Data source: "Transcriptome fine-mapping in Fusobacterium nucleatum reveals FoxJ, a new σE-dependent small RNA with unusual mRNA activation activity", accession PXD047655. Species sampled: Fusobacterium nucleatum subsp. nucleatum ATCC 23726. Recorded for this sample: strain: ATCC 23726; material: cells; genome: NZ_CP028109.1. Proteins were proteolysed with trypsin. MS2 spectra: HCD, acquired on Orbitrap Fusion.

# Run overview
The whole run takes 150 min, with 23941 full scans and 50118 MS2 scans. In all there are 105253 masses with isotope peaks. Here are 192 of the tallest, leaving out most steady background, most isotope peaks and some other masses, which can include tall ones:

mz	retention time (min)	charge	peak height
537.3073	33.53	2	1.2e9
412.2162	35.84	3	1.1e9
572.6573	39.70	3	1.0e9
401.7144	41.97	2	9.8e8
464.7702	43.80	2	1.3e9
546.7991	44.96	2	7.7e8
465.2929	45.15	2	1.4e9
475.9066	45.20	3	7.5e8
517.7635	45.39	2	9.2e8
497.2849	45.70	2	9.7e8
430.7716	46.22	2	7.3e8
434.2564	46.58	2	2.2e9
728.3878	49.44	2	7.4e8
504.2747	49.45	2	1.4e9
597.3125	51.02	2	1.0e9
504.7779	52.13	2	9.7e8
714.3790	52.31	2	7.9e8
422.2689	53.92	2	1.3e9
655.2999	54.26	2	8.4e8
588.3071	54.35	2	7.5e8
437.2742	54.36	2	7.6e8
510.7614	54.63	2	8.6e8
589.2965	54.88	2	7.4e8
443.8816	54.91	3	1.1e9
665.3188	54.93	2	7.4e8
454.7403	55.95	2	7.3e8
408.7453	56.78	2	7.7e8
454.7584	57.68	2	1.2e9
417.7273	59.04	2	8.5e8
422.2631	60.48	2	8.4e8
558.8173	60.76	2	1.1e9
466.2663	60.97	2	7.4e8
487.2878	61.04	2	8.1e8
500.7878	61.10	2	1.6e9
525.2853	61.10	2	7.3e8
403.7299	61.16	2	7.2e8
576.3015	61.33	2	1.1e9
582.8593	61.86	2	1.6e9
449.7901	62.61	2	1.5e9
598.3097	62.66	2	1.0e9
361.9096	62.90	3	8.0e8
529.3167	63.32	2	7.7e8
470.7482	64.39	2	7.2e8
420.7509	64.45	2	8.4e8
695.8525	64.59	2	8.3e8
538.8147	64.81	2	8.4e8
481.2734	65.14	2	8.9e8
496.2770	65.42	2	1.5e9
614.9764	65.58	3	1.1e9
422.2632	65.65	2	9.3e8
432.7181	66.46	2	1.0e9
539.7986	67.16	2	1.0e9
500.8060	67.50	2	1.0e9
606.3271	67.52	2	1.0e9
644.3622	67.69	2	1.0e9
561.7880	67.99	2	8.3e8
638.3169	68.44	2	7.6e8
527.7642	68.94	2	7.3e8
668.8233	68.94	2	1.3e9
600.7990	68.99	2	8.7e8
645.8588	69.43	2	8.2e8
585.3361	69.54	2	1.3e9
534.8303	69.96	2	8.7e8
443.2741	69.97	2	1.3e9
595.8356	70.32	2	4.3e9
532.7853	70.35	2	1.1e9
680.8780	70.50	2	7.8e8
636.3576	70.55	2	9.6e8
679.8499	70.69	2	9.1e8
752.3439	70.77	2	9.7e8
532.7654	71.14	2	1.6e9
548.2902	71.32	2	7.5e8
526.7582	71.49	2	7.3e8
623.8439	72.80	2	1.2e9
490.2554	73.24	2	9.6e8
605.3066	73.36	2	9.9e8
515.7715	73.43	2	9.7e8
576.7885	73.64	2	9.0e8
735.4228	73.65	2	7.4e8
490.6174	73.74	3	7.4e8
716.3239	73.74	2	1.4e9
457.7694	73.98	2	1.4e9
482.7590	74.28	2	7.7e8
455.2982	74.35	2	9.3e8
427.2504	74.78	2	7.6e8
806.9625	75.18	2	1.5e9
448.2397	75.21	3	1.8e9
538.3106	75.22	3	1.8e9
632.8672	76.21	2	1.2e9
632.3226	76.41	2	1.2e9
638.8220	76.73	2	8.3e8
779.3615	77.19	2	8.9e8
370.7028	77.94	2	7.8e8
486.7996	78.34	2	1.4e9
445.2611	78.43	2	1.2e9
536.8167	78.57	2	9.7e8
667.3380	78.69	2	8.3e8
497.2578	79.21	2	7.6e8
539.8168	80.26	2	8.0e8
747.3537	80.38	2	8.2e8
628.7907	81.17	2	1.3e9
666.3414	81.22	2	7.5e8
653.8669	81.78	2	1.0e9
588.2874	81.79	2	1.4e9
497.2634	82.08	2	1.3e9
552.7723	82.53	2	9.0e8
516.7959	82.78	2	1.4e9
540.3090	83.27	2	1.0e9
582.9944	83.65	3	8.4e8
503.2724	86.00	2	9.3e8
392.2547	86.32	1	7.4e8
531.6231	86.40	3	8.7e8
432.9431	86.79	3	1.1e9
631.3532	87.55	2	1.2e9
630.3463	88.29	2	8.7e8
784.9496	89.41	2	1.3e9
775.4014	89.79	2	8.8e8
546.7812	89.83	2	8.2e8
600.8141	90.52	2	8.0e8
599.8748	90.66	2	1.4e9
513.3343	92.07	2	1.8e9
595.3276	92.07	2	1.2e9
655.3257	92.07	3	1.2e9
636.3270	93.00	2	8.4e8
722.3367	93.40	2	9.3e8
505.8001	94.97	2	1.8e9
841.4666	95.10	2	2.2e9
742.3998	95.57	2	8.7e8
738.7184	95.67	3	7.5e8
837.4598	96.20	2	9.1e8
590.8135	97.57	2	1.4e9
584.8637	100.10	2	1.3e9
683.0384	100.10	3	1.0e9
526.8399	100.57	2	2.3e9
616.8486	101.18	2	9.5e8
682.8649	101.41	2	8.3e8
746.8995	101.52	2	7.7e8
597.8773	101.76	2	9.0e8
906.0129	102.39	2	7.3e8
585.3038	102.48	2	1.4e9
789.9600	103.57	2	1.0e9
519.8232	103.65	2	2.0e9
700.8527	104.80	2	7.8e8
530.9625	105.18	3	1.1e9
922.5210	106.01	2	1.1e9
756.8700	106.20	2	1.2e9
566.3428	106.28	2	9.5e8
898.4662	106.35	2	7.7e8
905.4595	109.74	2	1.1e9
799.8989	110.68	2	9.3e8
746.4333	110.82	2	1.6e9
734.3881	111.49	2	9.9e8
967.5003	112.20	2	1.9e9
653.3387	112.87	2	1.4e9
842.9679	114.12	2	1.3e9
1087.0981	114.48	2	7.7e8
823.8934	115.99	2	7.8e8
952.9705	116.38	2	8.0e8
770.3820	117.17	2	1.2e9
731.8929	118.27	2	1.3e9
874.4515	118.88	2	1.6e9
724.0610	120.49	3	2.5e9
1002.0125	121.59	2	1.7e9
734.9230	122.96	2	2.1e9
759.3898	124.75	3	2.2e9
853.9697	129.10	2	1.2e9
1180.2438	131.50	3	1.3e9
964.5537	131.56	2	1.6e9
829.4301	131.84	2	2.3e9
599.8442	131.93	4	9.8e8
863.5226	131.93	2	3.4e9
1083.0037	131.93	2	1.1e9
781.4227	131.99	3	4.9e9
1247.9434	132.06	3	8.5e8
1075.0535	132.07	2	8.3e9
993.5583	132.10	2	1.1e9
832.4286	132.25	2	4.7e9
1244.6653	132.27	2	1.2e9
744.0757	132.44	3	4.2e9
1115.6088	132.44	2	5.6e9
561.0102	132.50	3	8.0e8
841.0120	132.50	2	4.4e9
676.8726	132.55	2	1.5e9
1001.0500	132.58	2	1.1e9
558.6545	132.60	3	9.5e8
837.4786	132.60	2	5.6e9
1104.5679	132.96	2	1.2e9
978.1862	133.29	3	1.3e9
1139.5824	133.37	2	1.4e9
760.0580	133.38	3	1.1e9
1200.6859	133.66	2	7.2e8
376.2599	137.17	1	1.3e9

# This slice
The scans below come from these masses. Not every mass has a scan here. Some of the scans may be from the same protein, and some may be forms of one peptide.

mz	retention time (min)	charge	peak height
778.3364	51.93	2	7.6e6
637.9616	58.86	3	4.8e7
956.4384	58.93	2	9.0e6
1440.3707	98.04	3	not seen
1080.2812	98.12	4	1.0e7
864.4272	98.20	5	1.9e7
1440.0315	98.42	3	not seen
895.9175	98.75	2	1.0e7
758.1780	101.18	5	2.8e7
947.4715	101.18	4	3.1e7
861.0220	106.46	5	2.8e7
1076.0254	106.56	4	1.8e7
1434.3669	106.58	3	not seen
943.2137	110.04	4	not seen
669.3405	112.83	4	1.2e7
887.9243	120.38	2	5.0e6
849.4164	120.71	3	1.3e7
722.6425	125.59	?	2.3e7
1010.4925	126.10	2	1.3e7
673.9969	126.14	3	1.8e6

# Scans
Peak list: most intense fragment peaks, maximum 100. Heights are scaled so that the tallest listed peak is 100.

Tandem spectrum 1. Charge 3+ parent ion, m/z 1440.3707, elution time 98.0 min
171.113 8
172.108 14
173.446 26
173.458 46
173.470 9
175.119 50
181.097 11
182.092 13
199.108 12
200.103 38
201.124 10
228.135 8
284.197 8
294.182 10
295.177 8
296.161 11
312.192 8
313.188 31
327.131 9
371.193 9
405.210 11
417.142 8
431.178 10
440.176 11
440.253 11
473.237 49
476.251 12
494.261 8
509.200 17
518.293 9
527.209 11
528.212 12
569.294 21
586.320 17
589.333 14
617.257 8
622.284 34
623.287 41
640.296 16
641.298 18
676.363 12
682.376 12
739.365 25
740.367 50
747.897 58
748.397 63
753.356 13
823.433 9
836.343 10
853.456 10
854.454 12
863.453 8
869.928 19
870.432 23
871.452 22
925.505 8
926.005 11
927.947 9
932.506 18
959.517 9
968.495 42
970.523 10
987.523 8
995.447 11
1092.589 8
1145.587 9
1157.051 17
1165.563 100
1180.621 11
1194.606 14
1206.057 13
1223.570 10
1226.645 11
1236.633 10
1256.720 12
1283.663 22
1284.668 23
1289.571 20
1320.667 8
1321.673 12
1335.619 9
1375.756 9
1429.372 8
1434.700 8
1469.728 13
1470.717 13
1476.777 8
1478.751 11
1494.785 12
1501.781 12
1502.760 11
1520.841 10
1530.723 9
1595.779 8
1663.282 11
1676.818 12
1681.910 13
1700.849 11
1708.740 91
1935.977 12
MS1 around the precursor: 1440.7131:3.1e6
Ion assignments: no ion series assigned
Proposed peptide: no reliable match

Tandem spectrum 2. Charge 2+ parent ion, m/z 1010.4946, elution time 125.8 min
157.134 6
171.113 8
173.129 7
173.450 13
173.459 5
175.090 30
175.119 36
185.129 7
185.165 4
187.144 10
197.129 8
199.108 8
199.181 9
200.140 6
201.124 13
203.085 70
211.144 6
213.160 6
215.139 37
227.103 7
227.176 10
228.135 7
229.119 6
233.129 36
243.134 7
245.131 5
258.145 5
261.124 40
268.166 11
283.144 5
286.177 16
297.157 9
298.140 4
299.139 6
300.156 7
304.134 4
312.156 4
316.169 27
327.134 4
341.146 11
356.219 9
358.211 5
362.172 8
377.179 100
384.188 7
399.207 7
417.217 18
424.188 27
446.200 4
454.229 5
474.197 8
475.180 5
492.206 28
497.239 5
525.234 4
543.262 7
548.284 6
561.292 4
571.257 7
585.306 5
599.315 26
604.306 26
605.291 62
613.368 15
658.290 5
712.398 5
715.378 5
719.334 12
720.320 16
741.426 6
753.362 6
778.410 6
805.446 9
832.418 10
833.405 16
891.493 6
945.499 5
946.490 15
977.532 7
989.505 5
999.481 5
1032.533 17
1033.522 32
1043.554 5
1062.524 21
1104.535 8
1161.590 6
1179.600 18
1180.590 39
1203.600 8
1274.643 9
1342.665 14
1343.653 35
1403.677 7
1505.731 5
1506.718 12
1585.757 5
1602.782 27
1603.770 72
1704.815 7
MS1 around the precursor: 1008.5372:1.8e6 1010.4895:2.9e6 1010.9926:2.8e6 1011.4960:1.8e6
Ion assignments: 377.179 is y(3) | 1603.770 is y(13) | 203.085 is b(2) | 605.291 is y(5) | 261.124 is internal PY | 1180.590 is y(10) | 215.139 is internal IT | 233.129 is internal PY-CO | 175.119 is y(1) | 1343.653 is y(11) | 1033.522 is y(9) | 175.090 is a(2) | 492.206 is y(4) | 424.188 is internal PYY | 316.169 is b(3) | 417.217 is b(4) | 286.177 is internal AIT | 833.405 is y(7) | 720.320 is y(6) | 946.490 is y(8) | 201.124 is internal SL | 1506.718 is y(12) | 268.166 is internal AIT-H2O | 187.144 is internal IT-CO | 227.176 is internal LI | 199.181 is internal LI-CO | 199.108 is internal TP | 197.129 is internal IT-H2O | 474.197 is y(4)-H2O | 362.172 is internal TPY | 171.113 is internal TP-CO | 571.257 is internal PYYF | 173.129 is internal SL-CO | 399.207 is b(4)-H2O | 1704.815 is y(14) | 185.129 is internal AI | 229.119 is internal ID | 299.139 is internal YY-CO | 157.134 is internal AI-CO | 1585.757 is y(13)-H2O | 475.180 is y(4)-NH3 | 658.290 is internal PYYFS | 327.134 is internal YY | 525.234 is internal TPYY
Proposed peptide: MAITPYYFSLIDLN(+0.98)SDR
Chance of being right: 99%

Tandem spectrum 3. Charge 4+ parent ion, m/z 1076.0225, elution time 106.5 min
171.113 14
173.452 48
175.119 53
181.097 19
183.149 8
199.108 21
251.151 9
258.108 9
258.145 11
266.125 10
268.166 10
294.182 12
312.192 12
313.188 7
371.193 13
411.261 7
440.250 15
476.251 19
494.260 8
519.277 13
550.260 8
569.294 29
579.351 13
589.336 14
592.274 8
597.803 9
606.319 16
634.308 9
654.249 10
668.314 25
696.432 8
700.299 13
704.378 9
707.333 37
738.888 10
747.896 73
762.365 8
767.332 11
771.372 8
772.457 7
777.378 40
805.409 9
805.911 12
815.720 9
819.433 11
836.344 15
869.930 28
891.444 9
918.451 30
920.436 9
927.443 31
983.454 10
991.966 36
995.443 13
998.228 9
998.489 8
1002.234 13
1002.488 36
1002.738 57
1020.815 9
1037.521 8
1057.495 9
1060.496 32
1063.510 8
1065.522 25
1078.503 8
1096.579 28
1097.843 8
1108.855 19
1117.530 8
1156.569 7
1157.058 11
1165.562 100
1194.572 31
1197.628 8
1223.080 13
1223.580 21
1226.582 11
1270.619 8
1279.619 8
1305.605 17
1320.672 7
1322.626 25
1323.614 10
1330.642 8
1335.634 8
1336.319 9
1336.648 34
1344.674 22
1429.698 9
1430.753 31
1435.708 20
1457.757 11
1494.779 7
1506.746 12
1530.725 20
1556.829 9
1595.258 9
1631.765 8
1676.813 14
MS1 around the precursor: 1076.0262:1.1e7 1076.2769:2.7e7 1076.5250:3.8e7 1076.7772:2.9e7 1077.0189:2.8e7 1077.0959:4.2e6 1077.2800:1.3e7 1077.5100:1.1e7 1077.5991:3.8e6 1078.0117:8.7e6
Ion assignments: 1165.562 is y(20)^2+ | 747.896 is y(13)^2+ | 1002.738 is y(35)^4+ 2nd isotope | 175.119 is y(1) | 777.378 is y(20)^3+ | 707.333 is y(18)^3+ | 991.966 is y(17)^2+ | 1002.488 is y(35)^4+ isotope | 1060.496 is y(18)^2+ | 927.443 is y(16)^2+ | 569.294 is internal PTIQE | 869.930 is y(15)^2+ | 1096.579 is b(10)-H2O | 1223.580 is y(21)^2+ isotope | 199.108 is internal PT | 1108.855 is y(29)^3+ | 476.251 is b(5)-H2O | 181.097 is internal PT-H2O | 606.319 is y(10)^2+ | 440.250 is internal PTIQ | 589.336 is b(6)-H2O | 171.113 is internal GL | 1002.234 is y(35)^4+ | 371.193 is internal IQE | 1223.080 is y(21)^2+ | 805.911 is y(14)^2+ isotope | 312.192 is internal IPT | 294.182 is internal PVP | 1157.058 is y(20)-NH3^2+ | 983.454 is y(17)-NH3^2+ | 266.125 is internal HQ | 738.888 is y(13)-H2O^2+ | 268.166 is a(3) | 704.378 is y(12)^2+ | 251.151 is internal IH | 815.720 is y(21)^3+ | 805.409 is y(14)^2+ | 597.803 is y(10)-NH3^2+ | 258.108 is internal QE | 1270.619 is y(22)-H2O^2+ | 1279.619 is y(22)^2+ | 592.274 is internal PLHED | 550.260 is y(4) | 494.260 is b(5) | 1494.779 is y(13)
Proposed peptide: (-17.03)-QAIPTIQEIHQSDADLLDPLHEDEDSPVPGLTHRYPDR
Chance of being right: 90%
Probably mixed in: SLGMEEALQEFGVQDGDTVK, 2+, precursor 1077.01. Ions: 258.145 is b(3) | 519.277 is y(5) | 634.308 is y(6) | 762.365 is y(7) | 918.451 is y(9) | 1065.522 is y(10) | 1194.572 is y(11) | 1322.626 is y(12) | 1435.708 is y(13) | 1506.746 is y(14)

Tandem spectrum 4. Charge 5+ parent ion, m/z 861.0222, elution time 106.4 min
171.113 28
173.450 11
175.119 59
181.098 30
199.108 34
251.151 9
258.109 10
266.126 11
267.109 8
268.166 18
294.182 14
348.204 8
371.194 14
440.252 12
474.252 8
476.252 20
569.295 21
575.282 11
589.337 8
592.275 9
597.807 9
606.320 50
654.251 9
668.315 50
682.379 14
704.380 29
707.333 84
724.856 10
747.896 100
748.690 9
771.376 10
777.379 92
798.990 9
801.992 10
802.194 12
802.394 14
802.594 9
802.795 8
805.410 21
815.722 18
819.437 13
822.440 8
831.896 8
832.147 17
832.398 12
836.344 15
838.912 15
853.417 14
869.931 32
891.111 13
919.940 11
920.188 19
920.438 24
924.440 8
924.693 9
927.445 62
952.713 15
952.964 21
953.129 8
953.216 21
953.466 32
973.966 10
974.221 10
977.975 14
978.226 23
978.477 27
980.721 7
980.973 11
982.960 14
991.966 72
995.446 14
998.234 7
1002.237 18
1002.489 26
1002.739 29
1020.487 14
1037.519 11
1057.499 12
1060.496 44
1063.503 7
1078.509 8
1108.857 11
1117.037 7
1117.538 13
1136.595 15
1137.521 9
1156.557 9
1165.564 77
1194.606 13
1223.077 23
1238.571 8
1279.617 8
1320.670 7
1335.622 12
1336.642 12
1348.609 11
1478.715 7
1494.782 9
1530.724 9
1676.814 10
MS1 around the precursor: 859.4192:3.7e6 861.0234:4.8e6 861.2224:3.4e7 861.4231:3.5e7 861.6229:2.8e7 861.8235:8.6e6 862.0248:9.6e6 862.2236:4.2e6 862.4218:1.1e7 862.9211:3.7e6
The same neutral mass as scan 3, in a different charge state and at about the same time. The peaks in common include that scan's y(18)^2+, y(18)^3+, y(20)^2+, y(20)^3+, y(21)^2+, y(21)^3+, y(22)^2+ and y(29)^3+.
Ion assignments: 747.896 is y(13)^2+ | 777.379 is y(20)^3+ | 707.333 is y(18)^3+ | 1165.564 is y(20)^2+ | 991.966 is y(17)^2+ | 927.445 is y(16)^2+ | 175.119 is y(1) | 606.320 is y(10)^2+ | 1060.496 is y(18)^2+ | 199.108 is internal PT | 869.931 is y(15)^2+ | 181.098 is internal PT-H2O | 704.380 is y(12)^2+ | 171.113 is internal GL | 978.477 is b(18)-NH3^2+ isotope | 1223.077 is y(21)^2+ | 569.295 is internal PTIQE | 805.410 is y(14)^2+ | 476.252 is b(5)-H2O | 815.722 is y(21)^3+ | 268.166 is a(3) | 982.960 is y(17)-H2O^2+ | 1020.487 is y(27)^3+ | 371.194 is internal IQE | 682.379 is internal PTIQEI | 294.182 is internal PVP | 977.975 is b(18)-NH3^2+ | 853.417 is y(22)^3+ | 802.394 is y(35)^5+ 2nd isotope | 1117.538 is y(19)^2+ isotope | 1194.606 is y(10)-NH3 | 891.111 is y(23)^3+ | 440.252 is internal PTIQ | 802.194 is y(35)^5+ isotope | 1108.857 is y(29)^3+ | 266.126 is internal HQ | 801.992 is y(35)^5+ | 258.109 is internal QE | 597.807 is y(10)-NH3^2+ | 802.594 is y(35)^5+ 3rd isotope | 592.275 is internal PLHED | 251.151 is internal IH | 1494.782 is y(13) | 1156.557 is y(20)-H2O^2+ | 348.204 is internal PLH | 267.109 is internal HE | 953.129 is y(25)^3+ | 1279.617 is y(22)^2+ | 589.337 is b(6)-H2O | 1117.037 is y(19)^2+
Proposed peptide: (-17.03)-QAIPTIQEIHQSDADLLDPLHEDEDSPVPGLTHRYPDR
Chance of being right: 90%

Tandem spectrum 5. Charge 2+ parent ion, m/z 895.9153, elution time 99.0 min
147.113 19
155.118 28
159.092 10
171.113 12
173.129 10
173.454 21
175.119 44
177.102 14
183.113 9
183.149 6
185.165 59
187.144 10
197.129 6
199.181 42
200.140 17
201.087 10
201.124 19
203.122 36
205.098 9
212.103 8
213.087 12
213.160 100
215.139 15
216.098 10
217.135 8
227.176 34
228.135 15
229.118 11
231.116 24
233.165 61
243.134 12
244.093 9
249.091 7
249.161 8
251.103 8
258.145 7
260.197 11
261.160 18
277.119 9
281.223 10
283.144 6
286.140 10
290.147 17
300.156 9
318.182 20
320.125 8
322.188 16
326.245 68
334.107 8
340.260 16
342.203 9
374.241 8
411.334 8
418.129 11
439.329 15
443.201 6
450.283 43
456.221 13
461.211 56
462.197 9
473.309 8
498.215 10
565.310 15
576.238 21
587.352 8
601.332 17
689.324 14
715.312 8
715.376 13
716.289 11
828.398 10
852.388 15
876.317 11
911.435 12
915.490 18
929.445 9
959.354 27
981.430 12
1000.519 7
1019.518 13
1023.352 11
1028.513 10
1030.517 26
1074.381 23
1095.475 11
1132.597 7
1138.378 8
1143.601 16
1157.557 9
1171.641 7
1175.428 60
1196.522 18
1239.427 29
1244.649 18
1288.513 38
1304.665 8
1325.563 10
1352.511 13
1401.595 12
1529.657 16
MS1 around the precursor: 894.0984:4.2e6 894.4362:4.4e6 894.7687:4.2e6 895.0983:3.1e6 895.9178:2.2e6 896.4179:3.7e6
Ion assignments: 213.160 is b(2) | 326.245 is b(3) | 1175.428 is y(9)-CH4SO | 185.165 is a(2) | 175.119 is y(1) | 1288.513 is y(10)-CH4SO | 1239.427 is y(9) | 959.354 is y(7)-CH4SO | 1074.381 is y(8)-CH4SO | 340.260 is internal LLL | 439.329 is b(4) | 1352.511 is y(10) | 1401.595 is y(11)-CH4SO | 716.289 is y(5) | 876.317 is y(6) | 1023.352 is y(7) | 498.215 is y(3) | 411.334 is a(4) | 1138.378 is y(8)
Proposed peptide: VLLLITDM(+15.99)C(+57.02)SMYC(+57.02)R
Chance of being right: 90%

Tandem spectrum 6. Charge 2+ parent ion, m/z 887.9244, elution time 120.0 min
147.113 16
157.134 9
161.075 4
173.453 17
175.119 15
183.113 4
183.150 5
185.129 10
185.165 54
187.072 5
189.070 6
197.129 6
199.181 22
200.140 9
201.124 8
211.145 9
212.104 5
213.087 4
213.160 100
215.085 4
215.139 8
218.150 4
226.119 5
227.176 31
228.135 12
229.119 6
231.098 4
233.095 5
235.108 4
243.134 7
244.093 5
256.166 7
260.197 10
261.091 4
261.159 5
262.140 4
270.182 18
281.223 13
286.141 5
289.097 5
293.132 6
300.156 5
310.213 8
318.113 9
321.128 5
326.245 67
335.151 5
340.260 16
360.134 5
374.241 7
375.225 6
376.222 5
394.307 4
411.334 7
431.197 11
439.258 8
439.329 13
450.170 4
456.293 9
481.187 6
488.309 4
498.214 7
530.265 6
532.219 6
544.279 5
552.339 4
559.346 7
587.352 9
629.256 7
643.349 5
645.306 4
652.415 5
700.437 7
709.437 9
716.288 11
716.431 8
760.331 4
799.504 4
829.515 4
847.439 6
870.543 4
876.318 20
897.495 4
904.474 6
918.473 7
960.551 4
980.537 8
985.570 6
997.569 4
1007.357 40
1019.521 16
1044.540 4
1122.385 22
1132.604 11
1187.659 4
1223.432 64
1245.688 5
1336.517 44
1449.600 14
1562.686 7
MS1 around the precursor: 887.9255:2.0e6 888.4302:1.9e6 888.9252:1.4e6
Against scan 5, this peptide measures about 15.98 Da lighter. Recurring here: scan 5's b(2), b(3), b(4), y(1), y(3), y(5) and y(6). Moved by the same mass: scan 5's y(7) to 1007.357, y(8) to 1122.385, y(9) to 1223.432, y(10) to 1336.517.
Ion assignments: 213.160 is b(2) | 326.245 is b(3) | 1223.432 is y(9) | 185.165 is a(2) | 1336.517 is y(10) | 1007.357 is y(7) | 227.176 is internal LL | 199.181 is internal LL-CO | 1122.385 is y(8) | 876.318 is y(6) | 340.260 is internal LLL | 175.119 is y(1) | 1449.600 is y(11) | 439.329 is b(4) | 716.288 is y(5) | 215.139 is internal IT | 498.214 is y(3) | 411.334 is a(4) | 1562.686 is y(12) | 629.256 is y(4) | 197.129 is internal IT-H2O | 481.187 is y(3)-NH3 | 335.151 is y(2)
Proposed peptide: VLLLITDMC(+57.02)SMYC(+57.02)R
Chance of being right: 99%

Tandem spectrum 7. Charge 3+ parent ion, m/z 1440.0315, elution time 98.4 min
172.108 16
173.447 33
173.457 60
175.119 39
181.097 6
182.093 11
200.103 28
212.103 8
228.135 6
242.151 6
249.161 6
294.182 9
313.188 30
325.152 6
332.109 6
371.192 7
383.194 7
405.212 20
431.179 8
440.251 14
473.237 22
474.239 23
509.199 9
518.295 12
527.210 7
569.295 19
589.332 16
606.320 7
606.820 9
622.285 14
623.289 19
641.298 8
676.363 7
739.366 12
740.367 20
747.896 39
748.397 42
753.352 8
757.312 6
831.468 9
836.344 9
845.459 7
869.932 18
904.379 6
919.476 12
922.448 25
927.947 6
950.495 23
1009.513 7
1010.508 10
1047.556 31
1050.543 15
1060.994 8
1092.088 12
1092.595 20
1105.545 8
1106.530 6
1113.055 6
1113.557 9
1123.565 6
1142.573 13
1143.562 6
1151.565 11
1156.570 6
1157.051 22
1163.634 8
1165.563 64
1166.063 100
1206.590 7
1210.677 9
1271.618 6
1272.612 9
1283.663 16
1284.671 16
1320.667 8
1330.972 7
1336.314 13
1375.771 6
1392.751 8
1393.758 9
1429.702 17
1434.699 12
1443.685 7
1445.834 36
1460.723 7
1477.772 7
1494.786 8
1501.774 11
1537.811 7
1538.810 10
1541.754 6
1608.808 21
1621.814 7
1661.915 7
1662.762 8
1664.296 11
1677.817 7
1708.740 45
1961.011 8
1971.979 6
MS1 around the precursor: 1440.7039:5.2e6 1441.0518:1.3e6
Against scan 4, the neutral mass is about 17.00 Da heavier. Recurring here: scan 4's y(1), y(10)^2+, y(13), y(13)^2+, y(15)^2+ and y(20)^2+.
Ion assignments: 1166.063 is y(20)^2+ isotope | 1165.563 is y(20)^2+ | 748.397 is y(13)^2+ isotope | 175.119 is y(1) | 747.896 is y(13)^2+ | 313.188 is b(3) | 200.103 is b(2) | 1157.051 is y(20)-NH3^2+ | 569.295 is internal PTIQE | 869.932 is y(15)^2+ | 172.108 is a(2) | 440.251 is internal PTIQ | 182.093 is b(2)-H2O | 294.182 is internal PVP | 606.820 is y(10)^2+ isotope | 1494.786 is y(13) | 606.320 is y(10)^2+ | 371.192 is internal IQE | 332.109 is internal EDS | 1971.979 is b(18)-NH3
Proposed peptide: QAIPTIQEIHQSDADLLDPLHEDEDSPVPGLTHRYPDR
Chance of being right: 60%

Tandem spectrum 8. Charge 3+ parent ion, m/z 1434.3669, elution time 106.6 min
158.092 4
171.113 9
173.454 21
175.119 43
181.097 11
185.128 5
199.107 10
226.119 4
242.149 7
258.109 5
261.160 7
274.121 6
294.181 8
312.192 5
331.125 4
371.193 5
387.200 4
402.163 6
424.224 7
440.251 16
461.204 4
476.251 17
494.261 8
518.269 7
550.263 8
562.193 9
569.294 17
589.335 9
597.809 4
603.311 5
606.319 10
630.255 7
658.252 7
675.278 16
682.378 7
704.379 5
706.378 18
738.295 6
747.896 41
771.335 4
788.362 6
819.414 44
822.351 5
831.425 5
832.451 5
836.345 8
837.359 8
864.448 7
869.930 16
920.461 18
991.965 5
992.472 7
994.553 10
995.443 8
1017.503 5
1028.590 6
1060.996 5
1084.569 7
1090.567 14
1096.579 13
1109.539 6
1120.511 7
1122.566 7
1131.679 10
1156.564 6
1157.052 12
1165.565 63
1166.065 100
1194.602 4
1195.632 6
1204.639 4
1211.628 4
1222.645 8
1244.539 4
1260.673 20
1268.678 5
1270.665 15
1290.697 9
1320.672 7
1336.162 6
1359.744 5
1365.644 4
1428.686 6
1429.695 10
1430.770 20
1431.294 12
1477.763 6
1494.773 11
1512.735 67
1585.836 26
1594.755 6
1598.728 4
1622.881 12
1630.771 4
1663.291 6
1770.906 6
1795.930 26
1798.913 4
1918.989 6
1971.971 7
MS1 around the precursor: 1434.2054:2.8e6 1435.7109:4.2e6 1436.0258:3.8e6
The same neutral mass as scan 4, in a different charge state and at about the same time. Shared peaks include scan 4's y(1), y(10)^2+, y(12)^2+, y(13), y(13)^2+, y(15)^2+, y(17)^2+ and y(20)^2+.
Ion assignments: 1166.065 is y(20)^2+ isotope | 1165.565 is y(20)^2+ | 175.119 is y(1) | 747.896 is y(13)^2+ | 920.461 is b(17)-NH3^2+ | 476.251 is b(5)-H2O | 569.294 is internal PTIQE | 440.251 is internal PTIQ | 869.930 is y(15)^2+ | 1096.579 is b(10)-H2O | 1157.052 is y(20)-NH3^2+ | 1494.773 is y(13) | 606.319 is y(10)^2+ | 589.335 is b(6)-H2O | 550.263 is y(4) | 294.181 is internal PVP | 494.261 is b(5) | 682.378 is internal PTIQEI | 864.448 is b(8) | 1971.971 is b(18) | 992.472 is y(17)^2+ isotope | 402.163 is internal QSDA | 1156.564 is y(20)-H2O^2+ | 1428.686 is prec-NH3^3+ | 1336.162 is y(23)^2+ | 1477.763 is y(13)-NH3 | 704.379 is y(12)^2+ | 991.965 is y(17)^2+ | 371.193 is internal IQE | 312.192 is internal IPT | 1211.628 is y(10) | 158.092 is y(1)-NH3 | 1630.771 is b(15) | 1194.602 is y(10)-NH3 | 387.200 is y(3) | 331.125 is internal QSD | 597.809 is y(10)-NH3^2+
Proposed peptide: (-17.03)-QAIPTIQEIHQSDADLLDPLHEDEDSPVPGLTHRYPDR
Chance of being right: 90%

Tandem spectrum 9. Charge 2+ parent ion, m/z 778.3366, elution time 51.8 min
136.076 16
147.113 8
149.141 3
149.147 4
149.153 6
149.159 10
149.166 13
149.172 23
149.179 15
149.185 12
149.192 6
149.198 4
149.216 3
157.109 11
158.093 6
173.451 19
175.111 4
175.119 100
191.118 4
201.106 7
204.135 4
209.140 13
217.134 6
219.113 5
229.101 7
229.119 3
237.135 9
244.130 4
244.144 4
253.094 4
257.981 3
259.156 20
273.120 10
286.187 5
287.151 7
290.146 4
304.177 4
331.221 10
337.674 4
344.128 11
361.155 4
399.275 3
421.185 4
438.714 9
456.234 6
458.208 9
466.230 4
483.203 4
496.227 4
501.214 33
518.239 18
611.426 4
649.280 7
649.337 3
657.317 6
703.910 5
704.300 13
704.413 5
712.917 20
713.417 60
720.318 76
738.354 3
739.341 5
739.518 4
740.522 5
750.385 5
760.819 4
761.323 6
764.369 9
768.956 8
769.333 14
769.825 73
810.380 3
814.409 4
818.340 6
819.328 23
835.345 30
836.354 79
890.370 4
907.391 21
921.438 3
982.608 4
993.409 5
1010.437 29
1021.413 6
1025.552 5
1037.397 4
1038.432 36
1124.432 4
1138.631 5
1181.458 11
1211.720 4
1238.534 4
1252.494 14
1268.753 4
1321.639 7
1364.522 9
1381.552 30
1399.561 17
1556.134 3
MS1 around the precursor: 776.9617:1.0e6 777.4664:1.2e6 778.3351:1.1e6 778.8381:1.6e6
Ion assignments: 175.119 is y(1) | 836.354 is b(8) | 720.318 is y(6) | 769.825 is prec-NH3^2+ | 1038.432 is b(10) | 501.214 is y(4)-NH3 | 1381.552 is b(13) | 835.345 is y(7) | 1010.437 is a(10) | 819.328 is b(8)-NH3 | 907.391 is b(9) | 518.239 is y(4) | 1399.561 is y(13) | 1252.494 is y(12) | 769.333 is prec-H2O^2+ | 704.300 is b(7)-NH3 | 157.109 is y(1)-H2O | 344.128 is internal PMD | 1181.458 is y(11) | 273.120 is y(2)-NH3 | 1364.522 is b(13)-NH3 | 649.280 is y(5) | 201.106 is internal MP-CO | 287.151 is b(2)-NH3 | 229.101 is internal MP | 818.340 is b(8)-H2O | 158.093 is y(1)-NH3 | 1021.413 is b(10)-NH3 | 219.113 is internal FA | 890.370 is b(9)-NH3 | 304.177 is b(2) | 1037.397 is y(9) | 191.118 is internal FA-CO | 290.146 is y(2) | 421.185 is y(3) | 1124.432 is y(10)
Proposed peptide: RFAGSSDDAMPMDR
Chance of being right: 99%

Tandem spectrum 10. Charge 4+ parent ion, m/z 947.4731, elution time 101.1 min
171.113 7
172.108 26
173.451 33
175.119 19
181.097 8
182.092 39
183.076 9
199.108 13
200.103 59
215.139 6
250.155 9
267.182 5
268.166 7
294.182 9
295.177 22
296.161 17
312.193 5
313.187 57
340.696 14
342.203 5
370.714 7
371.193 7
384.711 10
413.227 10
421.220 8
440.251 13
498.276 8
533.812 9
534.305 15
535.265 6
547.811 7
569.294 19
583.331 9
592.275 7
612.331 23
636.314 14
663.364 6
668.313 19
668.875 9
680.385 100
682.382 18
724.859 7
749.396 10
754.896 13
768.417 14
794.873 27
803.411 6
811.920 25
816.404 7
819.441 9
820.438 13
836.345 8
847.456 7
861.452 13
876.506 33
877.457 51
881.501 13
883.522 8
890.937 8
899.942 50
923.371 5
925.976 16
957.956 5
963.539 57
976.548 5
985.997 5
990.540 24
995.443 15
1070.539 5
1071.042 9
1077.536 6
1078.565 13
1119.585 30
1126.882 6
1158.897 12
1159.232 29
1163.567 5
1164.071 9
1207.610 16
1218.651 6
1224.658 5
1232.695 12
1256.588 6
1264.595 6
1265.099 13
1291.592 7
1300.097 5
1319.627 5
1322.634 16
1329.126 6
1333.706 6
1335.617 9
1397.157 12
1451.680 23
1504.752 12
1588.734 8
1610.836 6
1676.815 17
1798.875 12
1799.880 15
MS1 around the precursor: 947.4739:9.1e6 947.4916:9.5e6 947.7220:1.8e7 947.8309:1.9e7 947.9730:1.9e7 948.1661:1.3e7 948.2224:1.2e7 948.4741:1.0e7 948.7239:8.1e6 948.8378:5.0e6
Ion assignments: 680.385 is y(6) | 200.103 is b(2) | 313.187 is b(3) | 963.539 is y(9) | 899.942 is y(16)^2+ | 182.092 is b(2)-H2O | 876.506 is y(8) | 1159.232 is b(32)^3+ | 794.873 is y(14)^2+ | 172.108 is a(2) | 1451.680 is y(13) | 295.177 is b(3)-H2O | 569.294 is internal PTIQE | 175.119 is y(1) | 682.382 is internal PTIQEI | 296.161 is b(3)-NH3 | 1322.634 is y(12) | 1207.610 is y(11) | 1799.880 is y(16) isotope | 340.696 is y(6)^2+ | 1265.099 is y(23)^2+ isotope | 1078.565 is y(10) | 199.108 is internal PT | 440.251 is internal PTIQ | 1397.157 is y(25)^2+ | 1798.875 is y(16) | 1158.897 is y(31)^3+ | 413.227 is y(3) | 183.076 is b(2)-NH3 | 1071.042 is y(19)^2+ isotope | 294.182 is internal PVP | 1164.071 is y(21)^2+ isotope | 583.331 is y(5) | 1588.734 is y(14) | 181.097 is internal PT-H2O | 890.937 is y(16)-H2O^2+ | 371.193 is internal IQE | 268.166 is internal PGL | 592.275 is internal PLHED | 171.113 is internal GL | 663.364 is y(6)-NH3 | 215.139 is internal TI | 1264.595 is y(23)^2+ | 1070.539 is y(19)^2+ | 1163.567 is y(21)^2+ | 976.548 is b(9)-H2O | 1319.627 is y(24)-H2O^2+ | 312.193 is internal IPT | 342.203 is internal DLL | 985.997 is b(18)-H2O^2+
Proposed peptide: QAIPTIQEIHQSDADLLDPLHEDEDSPVPGLTHR
Chance of being right: 99%
Probably mixed in: TYRIPHIGGVEIGDNVEIGALTTVC(+57.02)R, 3+, precursor 947.50. Ions: 421.220 is b(3) | 534.305 is b(4) | 535.265 is y(4) | 636.314 is y(5) | 749.396 is y(6) | 768.417 is b(6) | 820.438 is y(7) | 877.457 is y(8) | 881.501 is b(7) | 990.540 is y(9) | 1119.585 is y(10) | 1218.651 is y(11) | 1504.752 is y(14)

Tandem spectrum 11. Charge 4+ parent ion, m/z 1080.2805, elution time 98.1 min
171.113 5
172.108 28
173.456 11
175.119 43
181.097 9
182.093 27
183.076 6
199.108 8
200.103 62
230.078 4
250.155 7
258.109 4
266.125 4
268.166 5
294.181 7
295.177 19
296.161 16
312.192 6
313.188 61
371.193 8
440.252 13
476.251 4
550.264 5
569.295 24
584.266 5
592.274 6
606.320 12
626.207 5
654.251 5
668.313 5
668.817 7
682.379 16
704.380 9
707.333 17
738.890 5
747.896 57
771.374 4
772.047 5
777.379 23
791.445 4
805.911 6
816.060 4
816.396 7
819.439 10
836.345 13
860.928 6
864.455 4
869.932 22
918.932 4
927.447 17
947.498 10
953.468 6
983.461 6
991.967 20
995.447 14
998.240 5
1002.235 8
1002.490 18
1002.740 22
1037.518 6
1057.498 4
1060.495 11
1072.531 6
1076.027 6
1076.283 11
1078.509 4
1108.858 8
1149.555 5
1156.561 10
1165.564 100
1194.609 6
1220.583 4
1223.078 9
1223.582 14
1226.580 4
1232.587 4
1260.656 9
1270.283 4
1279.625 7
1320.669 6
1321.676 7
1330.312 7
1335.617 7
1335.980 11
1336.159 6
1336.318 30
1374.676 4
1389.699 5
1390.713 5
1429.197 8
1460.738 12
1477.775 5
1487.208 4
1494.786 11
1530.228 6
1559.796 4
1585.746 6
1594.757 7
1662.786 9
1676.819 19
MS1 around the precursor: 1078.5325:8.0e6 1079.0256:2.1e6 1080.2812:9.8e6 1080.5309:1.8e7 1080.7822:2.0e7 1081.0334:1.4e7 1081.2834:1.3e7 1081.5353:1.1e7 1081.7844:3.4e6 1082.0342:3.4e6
Compared with scan 8, this peptide measures about 17.01 Da heavier. Recurring here: scan 8's y(10)^2+, y(12)^2+, y(13), y(13)^2+, y(15)^2+, y(17)^2+, y(20)^2+ and y(23)^2+.
Ion assignments: 1165.564 is y(20)^2+ | 200.103 is b(2) | 313.188 is b(3) | 747.896 is y(13)^2+ | 175.119 is y(1) | 1336.318 is y(35)^3+ isotope | 172.108 is a(2) | 182.093 is b(2)-H2O | 569.295 is internal PTIQE | 777.379 is y(20)^3+ | 869.932 is y(15)^2+ | 1002.740 is y(35)^4+ 2nd isotope | 991.967 is y(17)^2+ | 295.177 is b(3)-H2O | 1002.490 is y(35)^4+ isotope | 707.333 is y(18)^3+ | 927.447 is y(16)^2+ | 296.161 is b(3)-NH3 | 682.379 is internal PTIQEI | 1223.582 is y(21)^2+ isotope | 440.252 is internal PTIQ | 606.320 is y(10)^2+ | 1494.786 is y(13) | 1076.283 is prec-NH3^4+ isotope | 1335.980 is y(35)^3+ | 1060.495 is y(18)^2+ | 1156.561 is y(20)-H2O^2+ | 704.380 is y(12)^2+ | 1662.786 is y(29)^2+ | 181.097 is internal PT-H2O | 1223.078 is y(21)^2+ | 199.108 is internal PT | 371.193 is internal IQE | 1108.858 is y(29)^3+ | 1429.197 is y(25)^2+ | 1002.235 is y(35)^4+ | 294.181 is internal PVP | 1279.625 is y(22)^2+ | 983.461 is y(17)-NH3^2+ | 1076.027 is prec-NH3^4+ | 1530.228 is y(27)^2+ | 592.274 is internal PLHED | 1336.159 is y(23)^2+ | 183.076 is b(2)-NH3 | 860.928 is y(15)-H2O^2+ | 1194.609 is y(10)-NH3 | 312.192 is internal IPT | 1585.746 is y(28)-NH3^2+ | 171.113 is internal GL | 550.264 is y(4) | 738.890 is y(13)-H2O^2+ | 268.166 is internal PGL | 864.455 is b(8)-NH3 | 918.932 is y(16)-NH3^2+ | 266.125 is internal HQ | 258.109 is internal QE
Proposed peptide: QAIPTIQEIHQSDADLLDPLHEDEDSPVPGLTHRYPDR
Chance of being right: 90%

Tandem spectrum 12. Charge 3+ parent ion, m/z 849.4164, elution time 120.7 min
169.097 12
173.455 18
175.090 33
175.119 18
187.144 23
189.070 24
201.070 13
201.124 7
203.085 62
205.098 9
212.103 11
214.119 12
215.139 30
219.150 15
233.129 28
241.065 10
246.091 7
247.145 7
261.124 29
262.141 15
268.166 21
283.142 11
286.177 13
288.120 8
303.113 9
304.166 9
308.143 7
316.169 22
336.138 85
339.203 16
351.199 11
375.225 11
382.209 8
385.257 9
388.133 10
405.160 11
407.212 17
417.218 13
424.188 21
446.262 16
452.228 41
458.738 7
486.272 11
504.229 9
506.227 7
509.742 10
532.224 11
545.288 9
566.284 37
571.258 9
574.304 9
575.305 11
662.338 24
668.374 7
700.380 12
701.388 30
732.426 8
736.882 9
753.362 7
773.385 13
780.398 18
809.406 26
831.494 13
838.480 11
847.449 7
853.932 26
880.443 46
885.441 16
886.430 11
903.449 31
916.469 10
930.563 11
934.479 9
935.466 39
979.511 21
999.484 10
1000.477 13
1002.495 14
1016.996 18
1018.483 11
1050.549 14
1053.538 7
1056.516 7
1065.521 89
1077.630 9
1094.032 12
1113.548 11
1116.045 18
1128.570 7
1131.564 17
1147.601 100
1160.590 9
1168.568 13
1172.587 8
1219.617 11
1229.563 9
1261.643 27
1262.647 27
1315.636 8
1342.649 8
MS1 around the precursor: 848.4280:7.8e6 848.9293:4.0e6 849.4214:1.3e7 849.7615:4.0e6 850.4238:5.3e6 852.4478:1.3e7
Against scan 2, this peptide measures about 526.25 Da heavier. The peaks in common include that scan's b(2), b(3), b(4) and y(1). Moved by the same mass: scan 2's y(3) to 903.449 (y(7) here), y(5) to 1131.564 (y(9) here).
Ion assignments: 1065.521 is y(17)^2+ | 203.085 is b(2) | 452.228 is y(7)^2+ | 935.466 is y(15)^2+ | 566.284 is y(9)^2+ | 175.090 is a(2) | 903.449 is y(7) | 701.388 is y(5) | 853.932 is y(14)^2+ | 316.169 is b(3) | 424.188 is internal PYY | 268.166 is internal AIT-H2O | 175.119 is y(1) | 1016.996 is y(16)^2+ | 1116.045 is y(18)^2+ | 780.398 is y(13)^2+ | 1131.564 is y(9) | 885.441 is y(7)-H2O | 286.177 is internal AIT | 417.218 is b(4) | 886.430 is y(7)-NH3 | 1018.483 is y(8) | 351.199 is y(5)^2+ | 1113.548 is y(9)-H2O | 509.742 is y(8)^2+ | 1229.563 is y(10)-NH3 | 571.258 is internal PYYF | 545.288 is y(4) | 385.257 is y(3) | 736.882 is y(12)^2+ | 1172.587 is y(19)^2+ | 1342.649 is y(11)-NH3 | 1056.516 is y(17)-H2O^2+
Proposed peptide: MAITPYYFSLIDLN(+0.98)SDRC(+57.02)PIR
Chance of being right: 99%

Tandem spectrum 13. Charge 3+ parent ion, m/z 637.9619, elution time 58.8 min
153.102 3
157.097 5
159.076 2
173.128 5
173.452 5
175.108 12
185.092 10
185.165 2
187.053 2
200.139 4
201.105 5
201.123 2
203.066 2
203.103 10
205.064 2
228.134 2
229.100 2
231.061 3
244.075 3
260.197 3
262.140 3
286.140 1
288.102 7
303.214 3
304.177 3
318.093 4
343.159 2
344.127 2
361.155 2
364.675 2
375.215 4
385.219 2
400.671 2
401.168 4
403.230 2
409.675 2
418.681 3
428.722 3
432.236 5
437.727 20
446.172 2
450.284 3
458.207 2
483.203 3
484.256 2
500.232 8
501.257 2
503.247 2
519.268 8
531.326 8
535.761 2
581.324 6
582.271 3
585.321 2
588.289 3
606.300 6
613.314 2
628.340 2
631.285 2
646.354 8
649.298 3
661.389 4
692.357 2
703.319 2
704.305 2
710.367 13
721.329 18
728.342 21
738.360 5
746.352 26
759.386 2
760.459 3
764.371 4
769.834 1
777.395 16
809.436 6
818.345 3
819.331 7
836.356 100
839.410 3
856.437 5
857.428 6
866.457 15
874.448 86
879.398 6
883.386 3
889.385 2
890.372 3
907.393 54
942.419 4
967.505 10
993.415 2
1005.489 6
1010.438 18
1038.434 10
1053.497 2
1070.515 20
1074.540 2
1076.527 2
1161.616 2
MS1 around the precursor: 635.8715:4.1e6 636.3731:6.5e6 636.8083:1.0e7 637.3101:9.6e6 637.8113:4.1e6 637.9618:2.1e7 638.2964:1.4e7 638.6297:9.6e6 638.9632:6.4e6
Against scan 9, this peptide measures about 356.21 Da heavier. Recurring here: scan 9's b(2), b(8), b(9) and b(10). Moved by the same mass: scan 9's y(1) to 531.326 (y(4) here), y(2) to 646.354 (y(5) here), y(3) to 777.395 (y(6) here), y(4) to 874.448 (y(7) here), y(5) to 1005.489 (y(8) here).
Ion assignments: 836.356 is b(8) | 874.448 is y(7) | 907.393 is b(9) | 728.342 is internal PMDRID | 437.727 is y(7)^2+ | 721.329 is b(7) | 1010.438 is a(10) | 777.395 is y(6) | 1038.434 is b(10) | 531.326 is y(4) | 646.354 is y(5) | 500.232 is internal PMDR | 519.268 is b(5) | 819.331 is b(8)-NH3 | 1005.489 is y(8) | 606.300 is b(6) | 857.428 is y(7)-NH3 | 879.398 is a(9) | 432.236 is b(4) | 856.437 is y(7)-H2O | 201.105 is internal MP-CO | 375.215 is b(3) | 318.093 is internal SDD | 262.140 is y(2) | 231.061 is internal DD | 418.681 is b(8)^2+ | 588.289 is b(6)-H2O | 818.345 is b(8)-H2O | 883.386 is b(16)^2+ | 304.177 is b(2) | 428.722 is y(7)-H2O^2+ | 890.372 is b(9)-NH3 | 613.314 is internal PMDRI | 203.066 is internal SD | 501.257 is b(5)-H2O | 1076.527 is y(9) | 704.305 is b(7)-NH3 | 889.385 is b(9)-H2O | 385.219 is internal DRI | 229.100 is internal MP | 409.675 is b(8)-H2O^2+ | 344.127 is internal PMD | 503.247 is y(8)^2+ | 759.386 is y(6)-H2O | 628.340 is y(5)-H2O | 703.319 is b(7)-H2O
Proposed peptide: RFAGSSDDAMPMDRIDK
Chance of being right: 99%
Probably mixed in: IGDDLVGKTDLK, 2+, precursor 637.35. Ions: 260.197 is y(2) | 286.140 is b(3) | 401.168 is b(4) | 661.389 is y(6) | 760.459 is y(7)

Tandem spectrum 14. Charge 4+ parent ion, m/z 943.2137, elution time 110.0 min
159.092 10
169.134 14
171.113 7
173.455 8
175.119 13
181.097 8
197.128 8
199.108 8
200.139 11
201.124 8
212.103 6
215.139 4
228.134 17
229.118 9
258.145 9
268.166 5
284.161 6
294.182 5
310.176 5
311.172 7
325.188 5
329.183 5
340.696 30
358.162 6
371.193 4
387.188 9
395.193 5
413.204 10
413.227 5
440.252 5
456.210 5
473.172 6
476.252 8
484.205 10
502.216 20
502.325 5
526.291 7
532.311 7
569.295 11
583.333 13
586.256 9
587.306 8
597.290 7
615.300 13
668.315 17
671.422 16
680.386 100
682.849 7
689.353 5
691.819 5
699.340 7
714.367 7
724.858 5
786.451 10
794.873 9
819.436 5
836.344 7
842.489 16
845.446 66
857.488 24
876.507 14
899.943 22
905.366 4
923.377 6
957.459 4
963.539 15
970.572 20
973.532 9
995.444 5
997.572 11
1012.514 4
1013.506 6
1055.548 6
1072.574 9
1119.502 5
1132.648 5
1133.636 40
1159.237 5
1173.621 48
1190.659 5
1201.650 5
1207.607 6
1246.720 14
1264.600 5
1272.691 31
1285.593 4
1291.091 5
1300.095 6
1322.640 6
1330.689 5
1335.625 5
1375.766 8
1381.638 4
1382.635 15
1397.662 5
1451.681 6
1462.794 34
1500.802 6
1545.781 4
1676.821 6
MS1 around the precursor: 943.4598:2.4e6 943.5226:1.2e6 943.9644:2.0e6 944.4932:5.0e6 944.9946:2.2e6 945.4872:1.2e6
Relative to scan 10, the neutral mass is about 17.04 Da lighter. The peaks in common include scan 10's y(8), y(9), y(11), y(12), y(13), y(14)^2+, y(16)^2+ and y(23)^2+.
Ion assignments: 680.386 is y(6) | 340.696 is y(6)^2+ | 899.943 is y(16)^2+ | 963.539 is y(9) | 876.507 is y(8) | 583.333 is y(5) | 175.119 is y(1) | 569.295 is internal PTIQE | 794.873 is y(14)^2+ | 476.252 is b(5)-H2O | 1451.681 is y(13) | 284.161 is internal SPV | 1207.607 is y(11) | 1322.640 is y(12) | 294.182 is internal PVP | 413.227 is y(3) | 1264.600 is y(23)^2+ | 268.166 is a(3) | 440.252 is internal PTIQ | 371.193 is internal IQE | 957.459 is y(17)^2+
Proposed peptide: (-17.03)-QAIPTIQEIHQSDADLLDPLHEDEDSPVPGLTHR
Chance of being right: 90%
Probably mixed in: TGVEDIVTQVPMDELIK, 2+, precursor 943.99. Ions: 258.145 is b(3) | 387.188 is b(4) | 502.216 is b(5) | 502.325 is y(4) | 615.300 is b(6) | 714.367 is b(7) | 845.446 is y(7) | 1072.574 is y(9) | 1173.621 is y(10) | 1272.691 is y(11) | 1500.802 is y(13)

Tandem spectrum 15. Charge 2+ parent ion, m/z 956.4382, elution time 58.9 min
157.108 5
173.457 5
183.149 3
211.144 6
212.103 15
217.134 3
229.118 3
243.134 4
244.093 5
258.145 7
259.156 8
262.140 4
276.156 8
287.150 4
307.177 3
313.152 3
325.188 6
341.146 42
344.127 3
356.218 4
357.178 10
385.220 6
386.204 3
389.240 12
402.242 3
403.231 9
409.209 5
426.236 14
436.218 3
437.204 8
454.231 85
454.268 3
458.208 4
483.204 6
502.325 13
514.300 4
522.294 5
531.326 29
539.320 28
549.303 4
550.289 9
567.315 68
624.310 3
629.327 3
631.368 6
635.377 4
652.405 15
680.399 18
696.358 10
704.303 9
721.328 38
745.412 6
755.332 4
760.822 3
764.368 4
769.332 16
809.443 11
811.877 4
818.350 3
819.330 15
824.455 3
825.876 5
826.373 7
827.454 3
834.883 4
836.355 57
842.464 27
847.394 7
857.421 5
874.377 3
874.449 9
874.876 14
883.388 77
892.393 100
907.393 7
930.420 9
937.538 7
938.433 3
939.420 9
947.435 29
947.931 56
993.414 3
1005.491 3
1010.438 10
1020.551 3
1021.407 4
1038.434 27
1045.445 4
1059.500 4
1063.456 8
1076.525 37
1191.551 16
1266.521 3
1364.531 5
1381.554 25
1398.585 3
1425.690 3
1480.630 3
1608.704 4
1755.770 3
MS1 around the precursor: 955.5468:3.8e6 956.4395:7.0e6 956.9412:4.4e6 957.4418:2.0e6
The same neutral mass as scan 13, in a different charge state and at about the same time. Shared peaks include scan 13's b(9), b(10), b(16)^2+, y(2), y(4), y(7), y(8) and y(9).
Ion assignments: 883.388 is b(16)^2+ | 836.355 is b(8) | 947.931 is prec-NH3^2+ | 721.328 is b(7) | 1076.525 is y(9) | 531.326 is y(4) | 947.435 is prec-H2O^2+ | 1038.434 is b(10) | 1381.554 is b(13) | 769.332 is b(14)^2+ | 1191.551 is y(10) | 819.330 is b(8)-NH3 | 874.876 is b(16)-NH3^2+ | 1010.438 is a(10) | 704.303 is b(7)-NH3 | 874.449 is y(7) | 907.393 is b(9) | 826.373 is b(15)^2+ isotope | 385.220 is internal DRI | 857.421 is y(7)-NH3 | 825.876 is b(15)^2+ | 1364.531 is b(13)-NH3 | 262.140 is y(2) | 1021.407 is b(10)-NH3 | 1608.704 is y(15) | 1059.500 is y(9)-NH3 | 287.150 is b(2)-NH3 | 514.300 is y(4)-NH3 | 874.377 is b(16)-H2O^2+ | 1005.491 is y(8) | 1266.521 is b(12) | 344.127 is internal PMD | 818.350 is b(8)-H2O | 760.822 is b(14)-NH3^2+ | 629.327 is y(5)-NH3 | 1755.770 is y(16) | 229.118 is internal ID
Proposed peptide: RFAGSSDDAMPMDRIDK
Chance of being right: 99%

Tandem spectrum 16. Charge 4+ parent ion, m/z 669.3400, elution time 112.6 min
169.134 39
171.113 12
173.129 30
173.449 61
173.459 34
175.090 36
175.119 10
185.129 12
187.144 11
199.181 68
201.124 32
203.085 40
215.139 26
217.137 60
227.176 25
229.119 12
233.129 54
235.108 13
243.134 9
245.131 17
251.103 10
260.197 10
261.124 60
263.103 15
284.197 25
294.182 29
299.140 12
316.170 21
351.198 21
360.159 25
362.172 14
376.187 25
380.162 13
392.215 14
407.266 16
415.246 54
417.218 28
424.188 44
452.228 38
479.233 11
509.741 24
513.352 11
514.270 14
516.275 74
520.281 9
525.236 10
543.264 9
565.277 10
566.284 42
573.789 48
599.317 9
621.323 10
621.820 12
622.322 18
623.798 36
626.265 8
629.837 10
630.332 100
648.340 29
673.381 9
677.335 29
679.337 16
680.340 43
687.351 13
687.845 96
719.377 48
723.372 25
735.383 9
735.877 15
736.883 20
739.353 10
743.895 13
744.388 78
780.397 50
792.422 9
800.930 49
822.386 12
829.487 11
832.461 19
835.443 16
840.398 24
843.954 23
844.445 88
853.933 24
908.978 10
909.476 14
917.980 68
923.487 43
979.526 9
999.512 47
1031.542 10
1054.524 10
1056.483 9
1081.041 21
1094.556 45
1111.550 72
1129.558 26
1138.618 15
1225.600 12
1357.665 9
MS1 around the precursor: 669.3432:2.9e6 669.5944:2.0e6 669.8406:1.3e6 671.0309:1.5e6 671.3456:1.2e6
Compared with scan 12, the neutral mass is about 128.10 Da heavier. The peaks in common include scan 12's b(2), b(3) and b(4). Moved by the same mass, divided by the ion's charge: that scan's y(3) to 513.352 (y(4) here), y(4) to 673.381 (y(5) here), y(5) to 829.487 (y(6) here), y(5)^2+ to 415.246 (y(6)^2+ here), y(7) to 1031.542 (y(8) here).
Ion assignments: 630.332 is y(10)^2+ | 687.845 is y(11)^2+ | 844.445 is y(14)^2+ | 744.388 is y(12)^2+ | 516.275 is y(8)^2+ | 917.980 is y(15)^2+ | 199.181 is internal LI-CO | 261.124 is internal PY | 415.246 is y(6)^2+ | 233.129 is internal PY-CO | 800.930 is y(13)^2+ | 573.789 is y(9)^2+ | 999.512 is y(16)^2+ | 424.188 is internal PYY | 203.085 is b(2) | 175.090 is a(2) | 201.124 is internal SL | 173.129 is internal SL-CO | 677.335 is b(6) | 417.218 is b(4) | 215.139 is internal IT | 227.176 is internal LI | 840.398 is b(7) | 316.170 is b(3) | 1081.041 is y(17)^2+ | 622.322 is y(10)-NH3^2+ isotope | 679.337 is y(11)-NH3^2+ | 835.443 is y(14)-H2O^2+ | 735.877 is y(12)-NH3^2+ | 514.270 is b(5) | 909.476 is y(15)-H2O^2+ isotope | 362.172 is internal TPY | 235.108 is internal FS | 621.820 is y(10)-NH3^2+ | 185.129 is internal AI | 822.386 is b(7)-H2O | 229.119 is internal ID | 513.352 is y(4) | 829.487 is y(6) | 187.144 is internal IT-CO | 621.323 is y(10)-H2O^2+ | 565.277 is y(9)-NH3^2+ | 525.236 is internal TPYY | 1031.542 is y(8) | 908.978 is y(15)-H2O^2+ | 1056.483 is b(9)-H2O | 673.381 is y(5) | 735.383 is y(12)-H2O^2+ | 1357.665 is y(11)-NH3 | 792.422 is y(13)-NH3^2+
Proposed peptide: MAITPYYFSLIDLN(+0.98)SDRC(+57.02)PIRK
Chance of being right: 99%

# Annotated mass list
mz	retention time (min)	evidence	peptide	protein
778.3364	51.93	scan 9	RFAGSSDDAMPMDR	kamA
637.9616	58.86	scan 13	RFAGSSDDAMPMDRIDK	kamA
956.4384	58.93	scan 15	RFAGSSDDAMPMDRIDK	kamA
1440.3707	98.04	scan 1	unlabelled	-
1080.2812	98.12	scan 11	QAIPTIQEIHQSDADLLDPLHEDEDSPVPGLTHRYPDR	kamA
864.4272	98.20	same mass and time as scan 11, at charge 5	QAIPTIQEIHQSDADLLDPLHEDEDSPVPGLTHRYPDR	kamA
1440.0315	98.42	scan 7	QAIPTIQEIHQSDADLLDPLHEDEDSPVPGLTHRYPDR (uncertain)	kamA, if the peptide is right
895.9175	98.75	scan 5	VLLLITDM(+15.99)C(+57.02)SMYC(+57.02)R	kamA
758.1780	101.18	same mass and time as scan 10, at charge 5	QAIPTIQEIHQSDADLLDPLHEDEDSPVPGLTHR	kamA
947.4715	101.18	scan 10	QAIPTIQEIHQSDADLLDPLHEDEDSPVPGLTHR	kamA
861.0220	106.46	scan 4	(-17.03)-QAIPTIQEIHQSDADLLDPLHEDEDSPVPGLTHRYPDR	kamA
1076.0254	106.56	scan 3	(-17.03)-QAIPTIQEIHQSDADLLDPLHEDEDSPVPGLTHRYPDR	kamA
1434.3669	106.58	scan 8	(-17.03)-QAIPTIQEIHQSDADLLDPLHEDEDSPVPGLTHRYPDR	kamA
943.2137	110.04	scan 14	(-17.03)-QAIPTIQEIHQSDADLLDPLHEDEDSPVPGLTHR	kamA
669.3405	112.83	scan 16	MAITPYYFSLIDLN(+0.98)SDRC(+57.02)PIRK	kamA
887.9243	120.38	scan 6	VLLLITDMC(+57.02)SMYC(+57.02)R	kamA
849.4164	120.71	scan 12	MAITPYYFSLIDLN(+0.98)SDRC(+57.02)PIR	kamA
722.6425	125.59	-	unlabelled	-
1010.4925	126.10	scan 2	MAITPYYFSLIDLN(+0.98)SDR	kamA
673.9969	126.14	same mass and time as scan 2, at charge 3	MAITPYYFSLIDLN(+0.98)SDR	kamA

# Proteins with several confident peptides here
- Scans 2, 3, 4, 5, 6, 8, 9, 10, 11, 12, 13, 14, 15 and 16: 8 peptides of L-lysine 2,3-aminomutase (kamA, Q8RHX4). These scans cover residues 59-132 and 138-154 of its 425 residues. Scan 7 may belong here too.